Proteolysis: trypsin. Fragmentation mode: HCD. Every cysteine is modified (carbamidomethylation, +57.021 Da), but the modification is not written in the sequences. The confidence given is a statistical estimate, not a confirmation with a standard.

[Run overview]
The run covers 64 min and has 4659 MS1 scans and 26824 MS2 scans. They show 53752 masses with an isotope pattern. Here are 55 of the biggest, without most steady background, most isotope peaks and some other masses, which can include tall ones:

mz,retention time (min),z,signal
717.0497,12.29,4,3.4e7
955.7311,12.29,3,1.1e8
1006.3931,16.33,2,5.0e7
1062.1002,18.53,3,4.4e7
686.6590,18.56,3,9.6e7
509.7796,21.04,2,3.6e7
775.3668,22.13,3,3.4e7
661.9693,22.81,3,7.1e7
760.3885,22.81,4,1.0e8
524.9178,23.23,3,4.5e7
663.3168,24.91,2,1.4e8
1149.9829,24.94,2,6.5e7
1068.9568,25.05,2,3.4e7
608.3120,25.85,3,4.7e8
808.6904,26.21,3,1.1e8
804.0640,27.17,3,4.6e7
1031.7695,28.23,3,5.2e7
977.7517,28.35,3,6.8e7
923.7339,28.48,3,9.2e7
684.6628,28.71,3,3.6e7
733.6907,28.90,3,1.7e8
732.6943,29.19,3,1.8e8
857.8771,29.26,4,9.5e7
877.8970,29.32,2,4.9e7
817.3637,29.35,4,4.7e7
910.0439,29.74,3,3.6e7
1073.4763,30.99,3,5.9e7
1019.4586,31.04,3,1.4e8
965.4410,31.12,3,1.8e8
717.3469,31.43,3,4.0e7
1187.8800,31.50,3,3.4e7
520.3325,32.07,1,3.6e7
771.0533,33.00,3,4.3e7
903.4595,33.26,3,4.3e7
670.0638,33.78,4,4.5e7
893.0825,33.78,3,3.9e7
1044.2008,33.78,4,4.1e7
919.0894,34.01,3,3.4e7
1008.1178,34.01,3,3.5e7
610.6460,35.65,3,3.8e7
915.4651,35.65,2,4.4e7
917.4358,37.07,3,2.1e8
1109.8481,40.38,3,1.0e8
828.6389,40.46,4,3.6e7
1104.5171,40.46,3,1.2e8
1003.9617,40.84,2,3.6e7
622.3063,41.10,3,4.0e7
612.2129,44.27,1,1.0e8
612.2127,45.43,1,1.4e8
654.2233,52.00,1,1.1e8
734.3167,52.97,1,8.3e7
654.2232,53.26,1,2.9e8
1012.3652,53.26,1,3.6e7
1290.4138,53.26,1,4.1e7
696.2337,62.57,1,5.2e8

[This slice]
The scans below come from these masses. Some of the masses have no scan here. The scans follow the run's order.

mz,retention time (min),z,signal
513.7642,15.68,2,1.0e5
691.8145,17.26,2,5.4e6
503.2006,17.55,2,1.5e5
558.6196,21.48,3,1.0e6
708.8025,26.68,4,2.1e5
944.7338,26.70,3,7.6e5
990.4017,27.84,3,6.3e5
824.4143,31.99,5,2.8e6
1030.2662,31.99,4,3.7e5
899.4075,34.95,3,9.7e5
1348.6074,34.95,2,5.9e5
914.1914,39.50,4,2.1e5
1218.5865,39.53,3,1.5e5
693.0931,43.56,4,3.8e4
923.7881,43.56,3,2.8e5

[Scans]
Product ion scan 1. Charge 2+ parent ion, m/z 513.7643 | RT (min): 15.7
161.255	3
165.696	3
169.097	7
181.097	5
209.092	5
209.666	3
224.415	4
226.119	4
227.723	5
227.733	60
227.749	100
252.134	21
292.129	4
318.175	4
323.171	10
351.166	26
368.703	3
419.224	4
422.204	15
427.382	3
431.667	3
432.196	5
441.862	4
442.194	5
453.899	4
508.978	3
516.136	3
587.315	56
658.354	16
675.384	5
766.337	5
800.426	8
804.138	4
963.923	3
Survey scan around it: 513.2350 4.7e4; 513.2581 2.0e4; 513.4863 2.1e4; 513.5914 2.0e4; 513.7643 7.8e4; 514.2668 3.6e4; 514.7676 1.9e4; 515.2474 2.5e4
Peptide call: EPAAAPATGNK (confident, 99%)
Fragment ions: y3 (318.18), y4 (419.22), y6 (587.32), y7 (658.35), y9 (800.43), b2-H2O (209.09), b4-H2O (351.17), b5-H2O (422.20)

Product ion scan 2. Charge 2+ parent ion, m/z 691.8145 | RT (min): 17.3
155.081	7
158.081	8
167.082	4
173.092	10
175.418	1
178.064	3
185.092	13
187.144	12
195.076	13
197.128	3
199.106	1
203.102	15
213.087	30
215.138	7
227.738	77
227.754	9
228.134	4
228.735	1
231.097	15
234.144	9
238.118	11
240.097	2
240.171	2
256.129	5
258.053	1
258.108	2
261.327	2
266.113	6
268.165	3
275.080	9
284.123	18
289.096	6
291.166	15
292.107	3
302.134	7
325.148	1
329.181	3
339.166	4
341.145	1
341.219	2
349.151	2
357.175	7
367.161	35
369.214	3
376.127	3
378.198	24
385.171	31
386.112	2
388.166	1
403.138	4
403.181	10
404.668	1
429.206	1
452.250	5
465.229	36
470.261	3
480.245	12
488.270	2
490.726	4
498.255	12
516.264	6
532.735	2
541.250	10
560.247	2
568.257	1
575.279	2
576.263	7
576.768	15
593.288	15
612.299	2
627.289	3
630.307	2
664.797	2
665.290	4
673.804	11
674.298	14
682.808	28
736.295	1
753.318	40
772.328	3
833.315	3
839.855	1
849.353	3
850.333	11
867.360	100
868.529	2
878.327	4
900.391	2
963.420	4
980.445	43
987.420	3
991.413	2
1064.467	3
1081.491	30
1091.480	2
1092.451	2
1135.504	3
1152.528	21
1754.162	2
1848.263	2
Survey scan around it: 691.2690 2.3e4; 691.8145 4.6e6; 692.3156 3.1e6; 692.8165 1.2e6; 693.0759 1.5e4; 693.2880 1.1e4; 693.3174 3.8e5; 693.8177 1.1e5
Peptide call: ETATLNCQSSGSK (fairly confident, 90%)
Fragment ions: y2 (234.14), y3 (291.17), y4 (378.20), y5 (465.23), y6 (593.29), y7 (753.32), y8 (867.36), y9 (980.45), y9++ (490.73), y10 (1081.49), y10++ (541.25), y11 (1152.53), y11++ (576.77), y12++ (627.29), b2 (231.10), b3 (302.13), b4 (403.18), b5 (516.26), b6 (630.31), b10 (1092.45), y6-H2O (575.28), y6-NH3 (576.26), y7-NH3 (736.30), y8-H2O (849.35), y8-NH3 (850.33), y9-NH3 (963.42), y10-NH3 (1064.47), y10-NH3++ (532.74), y11-NH3 (1135.50), y11-NH3++ (568.26), b2-H2O (213.09), b3-H2O (284.12), b4-H2O (385.17), b5-H2O (498.26), b6-H2O (612.30), b7-H2O (772.33), b8-H2O (900.39), b9-H2O (987.42), a2 (203.10), a5 (488.27), parent-H2O++ (682.81), int. TA-H2O (155.08), int. TA (173.09), int. TL-CO (187.14), int. TL-H2O (197.13), int. TL (215.14), int. LN (228.13), int. NC (275.08), int. CQ (289.10), int. TLN (329.18), int. CQS (376.13), int. LNC (388.17), int. NCQ (403.14)

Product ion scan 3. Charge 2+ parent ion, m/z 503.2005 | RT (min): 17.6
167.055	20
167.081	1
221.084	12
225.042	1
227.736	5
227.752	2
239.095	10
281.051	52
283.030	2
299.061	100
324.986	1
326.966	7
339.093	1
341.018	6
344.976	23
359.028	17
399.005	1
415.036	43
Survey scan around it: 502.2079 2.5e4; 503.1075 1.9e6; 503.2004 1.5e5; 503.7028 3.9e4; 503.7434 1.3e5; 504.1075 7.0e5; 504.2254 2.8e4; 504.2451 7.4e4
Peptide call: [Gln->pyro-Glu]-QMDTNNDGK (tentative, 60%)
Fragment ions: -

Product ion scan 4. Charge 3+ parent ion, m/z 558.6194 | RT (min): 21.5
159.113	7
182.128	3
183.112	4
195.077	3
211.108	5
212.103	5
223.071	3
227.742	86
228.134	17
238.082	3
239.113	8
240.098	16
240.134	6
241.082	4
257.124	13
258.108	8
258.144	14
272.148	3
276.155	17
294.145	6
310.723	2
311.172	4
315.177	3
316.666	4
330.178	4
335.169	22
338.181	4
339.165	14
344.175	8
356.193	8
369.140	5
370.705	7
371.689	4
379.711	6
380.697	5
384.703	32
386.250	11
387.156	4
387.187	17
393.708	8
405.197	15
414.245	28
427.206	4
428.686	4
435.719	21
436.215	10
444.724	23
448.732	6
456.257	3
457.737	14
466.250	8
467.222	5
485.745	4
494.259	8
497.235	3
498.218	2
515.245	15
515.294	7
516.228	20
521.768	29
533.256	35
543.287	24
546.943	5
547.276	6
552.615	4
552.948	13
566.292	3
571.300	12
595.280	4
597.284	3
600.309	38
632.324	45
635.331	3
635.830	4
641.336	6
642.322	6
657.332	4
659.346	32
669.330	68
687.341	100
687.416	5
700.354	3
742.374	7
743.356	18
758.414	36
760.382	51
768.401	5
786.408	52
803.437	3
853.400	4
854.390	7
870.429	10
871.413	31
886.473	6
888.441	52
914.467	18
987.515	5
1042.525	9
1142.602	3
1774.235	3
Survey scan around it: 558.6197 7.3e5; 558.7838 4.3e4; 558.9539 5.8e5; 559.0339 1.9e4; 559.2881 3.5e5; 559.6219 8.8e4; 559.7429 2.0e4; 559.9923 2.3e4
Peptide call: RGTVEGSVQQVQEEK (confident, 99%)
Fragment ions: y2 (276.16), y3 (405.20), y4 (533.26), y5 (632.32), y5++ (316.67), y6 (760.38), y6++ (380.70), y7 (888.44), y7++ (444.72), y8 (987.52), y8++ (494.26), b3 (315.18), b4 (414.25), b5 (543.29), b5++ (272.15), b6 (600.31), b7 (687.34), b7++ (344.18), b8 (786.41), b8++ (393.71), b9 (914.47), b9++ (457.74), b10 (1042.53), b10++ (521.77), b11++ (571.30), b12++ (635.33), y2-H2O (258.14), y3-H2O (387.19), y4-H2O (515.25), y4-NH3 (516.23), y6-H2O (742.37), y6-NH3 (743.36), y6-H2O++ (371.69), y7-H2O (870.43), y7-NH3 (871.41), y7-H2O++ (435.72), y7-NH3++ (436.22), y8-NH3++ (485.75), b7-H2O (669.33), b7-H2O++ (335.17), b8-H2O (768.40), b8-H2O++ (384.70), b9-H2O++ (448.73), a4 (386.25), a5 (515.29), a7 (659.35), a8 (758.41), a9 (886.47), parent-H2O+++ (552.62), parent-NH3+++ (552.95), int. VQ (228.13), int. QE-H2O (240.10), int. QQ (257.12), int. QE (258.11), int. VQQ (356.19)

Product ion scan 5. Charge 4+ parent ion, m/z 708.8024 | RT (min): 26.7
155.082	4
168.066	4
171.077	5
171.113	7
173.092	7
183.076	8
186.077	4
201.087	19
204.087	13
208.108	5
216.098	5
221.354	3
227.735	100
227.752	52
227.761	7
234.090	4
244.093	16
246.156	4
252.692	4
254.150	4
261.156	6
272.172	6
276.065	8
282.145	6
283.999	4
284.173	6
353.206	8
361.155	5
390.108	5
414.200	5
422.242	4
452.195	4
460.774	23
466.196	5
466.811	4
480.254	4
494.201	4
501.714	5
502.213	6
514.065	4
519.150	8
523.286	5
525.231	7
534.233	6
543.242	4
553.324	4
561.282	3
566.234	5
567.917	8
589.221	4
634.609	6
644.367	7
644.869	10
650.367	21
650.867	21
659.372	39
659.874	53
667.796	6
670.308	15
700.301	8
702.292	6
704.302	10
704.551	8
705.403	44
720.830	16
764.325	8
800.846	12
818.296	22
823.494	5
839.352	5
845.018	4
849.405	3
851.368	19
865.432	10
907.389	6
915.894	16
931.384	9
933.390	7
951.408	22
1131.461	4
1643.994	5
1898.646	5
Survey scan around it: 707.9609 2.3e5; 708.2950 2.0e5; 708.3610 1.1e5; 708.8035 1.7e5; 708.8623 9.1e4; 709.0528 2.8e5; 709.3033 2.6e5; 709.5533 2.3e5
Peptide call: EAVNECDIAETCTGDSSQCPPNLHK (confident, 99%)
Fragment ions: y2 (284.17), y6 (705.40), y6++ (353.21), y7 (865.43), y12++ (670.31), y13++ (720.83), y14++ (800.85), y14+++ (534.23), y15++ (851.37), y15+++ (567.92), y16++ (915.89), y17++ (951.41), y17+++ (634.61), y22+++ (845.02), b2 (201.09), b4 (414.20), b5 (543.24), b7 (818.30), b8 (931.38), b10 (1131.46), b2-H2O (183.08), b3-H2O (282.15), b5-H2O (525.23), a2 (173.09), parent-H2O++++ (704.30), parent-NH3++++ (704.55), int. PPNL (422.24), int. NECD (519.15)

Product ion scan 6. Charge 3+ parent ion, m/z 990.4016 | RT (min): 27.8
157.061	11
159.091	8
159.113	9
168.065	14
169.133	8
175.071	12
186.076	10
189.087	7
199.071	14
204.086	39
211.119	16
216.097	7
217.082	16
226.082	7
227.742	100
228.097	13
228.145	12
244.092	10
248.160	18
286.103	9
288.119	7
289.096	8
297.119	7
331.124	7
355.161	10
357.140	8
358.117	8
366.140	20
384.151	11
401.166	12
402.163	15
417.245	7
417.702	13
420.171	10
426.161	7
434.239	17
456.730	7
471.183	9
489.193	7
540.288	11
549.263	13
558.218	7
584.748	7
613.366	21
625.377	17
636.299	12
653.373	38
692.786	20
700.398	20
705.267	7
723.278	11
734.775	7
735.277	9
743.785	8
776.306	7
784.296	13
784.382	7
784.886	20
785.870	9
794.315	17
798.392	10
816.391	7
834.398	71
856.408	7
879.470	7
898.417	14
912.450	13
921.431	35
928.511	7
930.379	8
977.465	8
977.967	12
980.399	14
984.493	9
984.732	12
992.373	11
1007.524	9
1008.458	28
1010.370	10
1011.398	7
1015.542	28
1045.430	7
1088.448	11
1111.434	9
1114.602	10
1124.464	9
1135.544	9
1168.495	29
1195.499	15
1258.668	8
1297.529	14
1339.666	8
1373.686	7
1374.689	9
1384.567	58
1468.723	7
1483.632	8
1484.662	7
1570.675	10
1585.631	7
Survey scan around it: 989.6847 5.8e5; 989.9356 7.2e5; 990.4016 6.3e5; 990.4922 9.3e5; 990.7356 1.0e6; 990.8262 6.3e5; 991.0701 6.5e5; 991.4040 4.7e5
Peptide call: SSSSASSEASETCQSVSECSSPTSDWTK (confident, 99%)
Fragment ions: y2 (248.16), y3 (434.24), y4 (549.26), y5 (636.30), y7 (834.40), y7++ (417.70), y8 (921.43), y9 (1008.46), y10 (1168.50), y10++ (584.75), y11 (1297.53), y12 (1384.57), y12++ (692.79), y13 (1483.63), y14 (1570.68), y17++ (980.40), y19++ (1088.45), b2 (175.07), b5 (420.17), b8 (723.28), b9 (794.32), b12 (1111.43), b16 (1585.63), y7-H2O (816.39), b2-H2O (157.06), b3-H2O (244.09), b4-H2O (331.12), b5-H2O (402.16), b6-H2O (489.19), b8-H2O (705.27), b9-H2O (776.31), b11-H2O (992.37), parent-NH3+++ (984.73), int. SEA (288.12), int. PTSD (401.17), W immonium (159.09)

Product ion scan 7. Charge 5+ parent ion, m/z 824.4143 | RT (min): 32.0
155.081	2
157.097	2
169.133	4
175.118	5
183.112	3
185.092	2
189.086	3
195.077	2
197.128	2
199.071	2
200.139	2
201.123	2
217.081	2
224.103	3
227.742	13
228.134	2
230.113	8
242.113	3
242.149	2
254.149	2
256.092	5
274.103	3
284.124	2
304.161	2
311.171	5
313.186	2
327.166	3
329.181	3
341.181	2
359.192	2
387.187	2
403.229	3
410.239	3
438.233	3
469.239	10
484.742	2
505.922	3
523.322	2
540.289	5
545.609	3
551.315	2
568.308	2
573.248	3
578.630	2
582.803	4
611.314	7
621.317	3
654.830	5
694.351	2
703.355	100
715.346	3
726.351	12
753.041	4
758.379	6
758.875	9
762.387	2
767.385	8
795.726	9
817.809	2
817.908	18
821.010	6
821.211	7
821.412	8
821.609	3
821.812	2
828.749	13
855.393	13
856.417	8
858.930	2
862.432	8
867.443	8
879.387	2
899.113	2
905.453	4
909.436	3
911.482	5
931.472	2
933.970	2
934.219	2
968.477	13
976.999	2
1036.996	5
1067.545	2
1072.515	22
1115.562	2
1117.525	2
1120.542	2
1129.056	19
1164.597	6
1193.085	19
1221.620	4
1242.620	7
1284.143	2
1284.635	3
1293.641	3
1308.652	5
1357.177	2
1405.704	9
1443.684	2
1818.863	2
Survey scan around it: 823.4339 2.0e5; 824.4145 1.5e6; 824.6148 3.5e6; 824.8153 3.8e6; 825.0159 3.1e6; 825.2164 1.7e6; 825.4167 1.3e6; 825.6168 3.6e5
Peptide call: DTGLGEKPLPADATEQGHPSAAIQVTQPSGPVLEGEHVER (confident, 99%)
Fragment ions: y1 (175.12), y2 (304.16), y3 (403.23), y4 (540.29), y6 (726.35), y7 (855.39), y8 (968.48), y8++ (484.74), y9 (1067.55), y10 (1164.60), y10++ (582.80), y11 (1221.62), y11++ (611.31), y12 (1308.65), y12++ (654.83), y13 (1405.70), y13++ (703.36), y13+++ (469.24), y14++ (767.39), y15++ (817.91), y15+++ (545.61), y16++ (867.44), y16+++ (578.63), y17++ (931.47), y17+++ (621.32), b2 (217.08), b3 (274.10), b4 (387.19), b6 (573.25), b9 (911.48), b18++ (909.44), b21++ (1037.00), b22++ (1072.52), b22+++ (715.35), b23++ (1129.06), b23+++ (753.04), b24++ (1193.09), b24+++ (795.73), b25++ (1242.62), b25+++ (828.75), b26+++ (862.43), b27++ (1357.18), y13-H2O++ (694.35), y14-H2O++ (758.38), y14-NH3++ (758.88), y16-NH3++ (858.93), b2-H2O (199.07), b3-H2O (256.09), b23-NH3++ (1120.54), b26-H2O++ (1284.14), b26-NH3++ (1284.64), a2 (189.09), a4 (359.19), parent-NH3^5 (821.01), int. GP (155.08), int. PS-CO (157.10), int. PV-CO (169.13), int. VT-H2O (183.11), int. PS (185.09), int. PV (197.13), int. QV-CO (200.14), int. VT (201.12), int. PSG-H2O (224.10), int. QV (228.13), int. TQ (230.11), int. PSG (242.11), int. IQ (242.15), int. GPV (254.15), int. PAD (284.12), int. QVT-H2O (311.17), int. AIQ (313.19), int. TQP (327.17), int. QVT (329.18), int. SGPV (341.18), int. PSGPV (438.23), int. PSGPVL (551.32), int. PSAAIQ (568.31), parent-NH3^5 M+1 (821.21), parent-NH3^5 M+2 (821.41), parent-NH3^5 M+3 (821.61)

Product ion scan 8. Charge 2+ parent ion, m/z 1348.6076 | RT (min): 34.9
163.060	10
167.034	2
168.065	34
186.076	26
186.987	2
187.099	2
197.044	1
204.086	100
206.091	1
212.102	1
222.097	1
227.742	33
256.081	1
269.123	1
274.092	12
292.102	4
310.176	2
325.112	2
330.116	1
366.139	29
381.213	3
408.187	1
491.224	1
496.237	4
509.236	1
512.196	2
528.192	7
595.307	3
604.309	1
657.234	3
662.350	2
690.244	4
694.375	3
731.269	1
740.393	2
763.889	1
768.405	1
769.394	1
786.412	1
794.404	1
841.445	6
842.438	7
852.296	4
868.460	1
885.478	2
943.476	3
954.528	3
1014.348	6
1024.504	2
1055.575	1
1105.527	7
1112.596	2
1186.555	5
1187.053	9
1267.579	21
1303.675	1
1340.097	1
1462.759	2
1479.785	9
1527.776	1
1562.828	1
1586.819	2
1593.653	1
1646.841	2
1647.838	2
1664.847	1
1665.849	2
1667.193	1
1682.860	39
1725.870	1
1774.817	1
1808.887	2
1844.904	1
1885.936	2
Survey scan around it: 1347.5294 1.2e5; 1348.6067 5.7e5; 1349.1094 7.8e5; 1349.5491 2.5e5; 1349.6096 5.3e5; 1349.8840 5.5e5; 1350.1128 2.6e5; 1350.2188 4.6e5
Peptide call: VGPNGTLFVVDAYK with an N-glycan of about 1216 Da, composition not settled (fairly confident, 90%)
Fragment ions: y2 (310.18), y3 (381.21), y4 (496.24), y5 (595.31), y6 (694.38), y7 (841.45), y8 (954.53), y9 (1055.58), y10 (1112.60), y12++ (662.35), b8 (786.41), b9 (885.48), b5-NH3 (408.19), b6-NH3 (509.24), b8-H2O (768.41), b9-NH3 (868.46), oxonium HexNAc-2H2O (168.07), oxonium HexNAc-H2O (186.08), oxonium HexNAc (204.09), oxonium HexHexNAc (366.14), oxonium Hex2HexNAc (528.19), Y0++ (740.39), Y2++ (943.48), Y3++ (1024.50), Y4++ (1105.53), Y5++ (1186.56), Y0 (1479.79), Y1 (1682.86), Y2 (1885.94), int. PN (212.10), int. GPN (269.12), Y5++ M+1 (1187.05)

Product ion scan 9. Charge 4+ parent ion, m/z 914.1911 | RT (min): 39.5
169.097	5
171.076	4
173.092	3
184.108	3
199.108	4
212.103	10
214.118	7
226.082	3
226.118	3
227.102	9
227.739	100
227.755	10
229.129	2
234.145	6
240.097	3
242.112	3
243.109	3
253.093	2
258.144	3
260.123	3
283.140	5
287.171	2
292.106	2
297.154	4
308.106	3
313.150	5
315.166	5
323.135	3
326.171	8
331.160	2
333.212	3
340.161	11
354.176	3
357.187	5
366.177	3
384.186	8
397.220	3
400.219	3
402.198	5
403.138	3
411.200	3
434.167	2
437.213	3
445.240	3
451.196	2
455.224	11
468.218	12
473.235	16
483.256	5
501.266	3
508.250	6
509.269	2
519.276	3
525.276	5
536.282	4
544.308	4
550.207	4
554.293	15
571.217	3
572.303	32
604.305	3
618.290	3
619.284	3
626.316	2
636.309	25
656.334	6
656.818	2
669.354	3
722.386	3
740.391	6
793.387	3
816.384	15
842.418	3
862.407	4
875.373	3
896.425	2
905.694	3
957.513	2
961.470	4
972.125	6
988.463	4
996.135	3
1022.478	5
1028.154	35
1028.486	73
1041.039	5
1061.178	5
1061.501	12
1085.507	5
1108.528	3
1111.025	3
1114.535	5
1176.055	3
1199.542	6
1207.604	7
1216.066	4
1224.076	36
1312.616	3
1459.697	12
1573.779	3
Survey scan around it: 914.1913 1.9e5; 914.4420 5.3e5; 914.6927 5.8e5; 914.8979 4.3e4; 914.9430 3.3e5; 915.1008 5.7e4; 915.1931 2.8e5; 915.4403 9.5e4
Peptide call: AAATSAVPAPNQQPEVFCNQIFINNEWHDAVSK (confident, 99%)
Fragment ions: y2 (234.15), y3 (333.21), y5 (519.28), y6 (656.33), y7 (842.42), y9 (1085.51), y10 (1199.54), y11 (1312.62), y11++ (656.82), y12 (1459.70), y17++ (1061.50), y18++ (1111.03), y20++ (1224.08), y20+++ (816.38), y24+++ (972.13), y26+++ (1028.15), y27+++ (1061.18), y32++++ (896.43), b3 (214.12), b4 (315.17), b5 (402.20), b6 (473.24), b7 (572.30), b8 (669.35), b9 (740.39), b13 (1207.60), y5-H2O (501.27), b4-H2O (297.15), b5-H2O (384.19), b6-H2O (455.22), b7-H2O (554.29), b9-H2O (722.39), a4 (287.17), a6 (445.24), a7 (544.31), int. ATS-H2O (242.11), int. SAV (258.14), int. ATS (260.12), int. APN (283.14), int. PEV (326.17), int. AATS (331.16), int. PNQ (340.16), int. QQP (354.18), int. CNQ (403.14), int. APNQ (411.20), int. PNQQ (468.22), int. PAPNQ (508.25), int. FCNQ (550.21), int. PAPNQQ (636.31), y26+++ M+1 (1028.49)

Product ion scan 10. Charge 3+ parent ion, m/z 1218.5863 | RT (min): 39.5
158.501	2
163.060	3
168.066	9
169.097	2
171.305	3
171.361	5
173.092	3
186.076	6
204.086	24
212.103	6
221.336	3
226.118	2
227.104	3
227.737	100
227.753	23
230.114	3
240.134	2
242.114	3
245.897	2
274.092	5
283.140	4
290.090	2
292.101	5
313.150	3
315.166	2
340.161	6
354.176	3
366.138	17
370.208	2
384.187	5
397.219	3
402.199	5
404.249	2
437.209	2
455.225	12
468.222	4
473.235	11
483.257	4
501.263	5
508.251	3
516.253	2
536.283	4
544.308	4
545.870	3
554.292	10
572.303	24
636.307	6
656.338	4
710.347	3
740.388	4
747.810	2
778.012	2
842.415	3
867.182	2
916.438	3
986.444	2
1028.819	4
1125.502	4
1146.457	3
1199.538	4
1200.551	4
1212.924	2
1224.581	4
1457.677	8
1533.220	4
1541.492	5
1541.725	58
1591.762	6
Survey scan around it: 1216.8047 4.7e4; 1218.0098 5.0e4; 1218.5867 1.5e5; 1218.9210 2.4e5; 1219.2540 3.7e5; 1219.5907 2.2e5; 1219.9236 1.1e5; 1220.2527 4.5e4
Same neutral mass as scan 9, in a different charge state and at about the same time. Recurring here: scan 9's b4, b5, b6, b7, b9, y6, y7 and y10.
Peptide call: AAATSAVPAPNQQPEVFCNQIFINNEWHDAVSK (fairly confident, 90%)
Fragment ions: y4 (404.25), y6 (656.34), y7 (842.42), y10 (1199.54), y24++ (1457.68), y26++ (1541.73), b4 (315.17), b5 (402.20), b6 (473.24), b7 (572.30), b9 (740.39), y5-H2O (501.26), y26-NH3++ (1533.22), b5-H2O (384.19), b6-H2O (455.23), b7-H2O (554.29), a7 (544.31), parent-NH3+++ (1212.92), int. APN (283.14), int. PNQ (340.16), int. QQP (354.18), int. PNQQ (468.22), int. PAPNQ (508.25), int. PAPNQQ (636.31), y10 M+1 (1200.55)

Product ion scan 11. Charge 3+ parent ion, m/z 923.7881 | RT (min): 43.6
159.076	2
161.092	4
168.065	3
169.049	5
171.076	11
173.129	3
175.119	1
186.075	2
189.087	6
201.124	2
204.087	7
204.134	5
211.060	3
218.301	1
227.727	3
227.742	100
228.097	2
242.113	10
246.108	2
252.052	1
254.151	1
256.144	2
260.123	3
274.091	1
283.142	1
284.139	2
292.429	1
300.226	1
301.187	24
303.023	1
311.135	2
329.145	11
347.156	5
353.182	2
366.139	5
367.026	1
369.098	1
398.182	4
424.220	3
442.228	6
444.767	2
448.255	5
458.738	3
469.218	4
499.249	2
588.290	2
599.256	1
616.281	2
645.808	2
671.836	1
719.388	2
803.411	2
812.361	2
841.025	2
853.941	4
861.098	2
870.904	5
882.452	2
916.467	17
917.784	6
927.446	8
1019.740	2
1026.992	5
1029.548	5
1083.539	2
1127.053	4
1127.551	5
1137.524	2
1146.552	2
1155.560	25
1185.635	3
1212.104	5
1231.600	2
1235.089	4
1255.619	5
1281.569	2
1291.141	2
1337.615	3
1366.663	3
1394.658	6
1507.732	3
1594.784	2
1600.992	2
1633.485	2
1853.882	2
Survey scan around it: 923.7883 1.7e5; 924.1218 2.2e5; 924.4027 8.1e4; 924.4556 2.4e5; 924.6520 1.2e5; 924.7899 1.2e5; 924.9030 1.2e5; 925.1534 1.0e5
Peptide call: TSASIGSLCADARMYGVLPWNAFPGK (confident, 99%)
Fragment ions: y2 (204.13), y3 (301.19), y4 (448.26), y8 (916.47), y8++ (458.74), y9 (1029.55), y11 (1185.64), y15++ (853.94), y18++ (1026.99), y19++ (1083.54), y20++ (1127.05), y21++ (1155.56), y22++ (1212.10), y23++ (1255.62), y24++ (1291.14), y24+++ (861.10), b2 (189.09), b3 (260.12), b4 (347.16), b13++ (645.81), b17++ (870.90), b18 (1853.88), b18++ (927.45), b23++ (1235.09), y21-H2O++ (1146.55), b2-H2O (171.08), b3-H2O (242.11), b4-H2O (329.15), b5-H2O (442.23), b6-H2O (499.25), b16-H2O++ (812.36), a2 (161.09), parent-H2O+++ (917.78), int. SA (159.08), int. SI-CO (173.13), int. SI (201.12), int. SAS-H2O (228.10), int. SAS (246.11), int. PW-CO (256.14), int. PW (284.14), int. PWN (398.18), int. PWNA (469.22), y20++ M+1 (1127.55)

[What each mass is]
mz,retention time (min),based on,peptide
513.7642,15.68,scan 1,EPAAAPATGNK
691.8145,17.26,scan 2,ETATLNCQSSGSK
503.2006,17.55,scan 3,[Gln->pyro-Glu]-QMDTNNDGK (uncertain)
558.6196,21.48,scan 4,RGTVEGSVQQVQEEK
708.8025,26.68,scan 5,EAVNECDIAETCTGDSSQCPPNLHK
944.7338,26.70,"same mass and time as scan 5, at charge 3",EAVNECDIAETCTGDSSQCPPNLHK
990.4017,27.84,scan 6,SSSSASSEASETCQSVSECSSPTSDWTK
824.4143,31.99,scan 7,DTGLGEKPLPADATEQGHPSAAIQVTQPSGPVLEGEHVER
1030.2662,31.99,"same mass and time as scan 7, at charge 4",DTGLGEKPLPADATEQGHPSAAIQVTQPSGPVLEGEHVER
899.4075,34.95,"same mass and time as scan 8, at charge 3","VGPNGTLFVVDAYK, glycosylated (about 1216 Da of glycan, composition uncertain)"
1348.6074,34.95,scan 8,VGPNGTLFVVDAYK carrying about 1216 Da of N-glycan of unsettled composition
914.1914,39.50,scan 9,AAATSAVPAPNQQPEVFCNQIFINNEWHDAVSK
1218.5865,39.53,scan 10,AAATSAVPAPNQQPEVFCNQIFINNEWHDAVSK
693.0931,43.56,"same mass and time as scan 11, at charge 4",TSASIGSLCADARMYGVLPWNAFPGK
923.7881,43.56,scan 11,TSASIGSLCADARMYGVLPWNAFPGK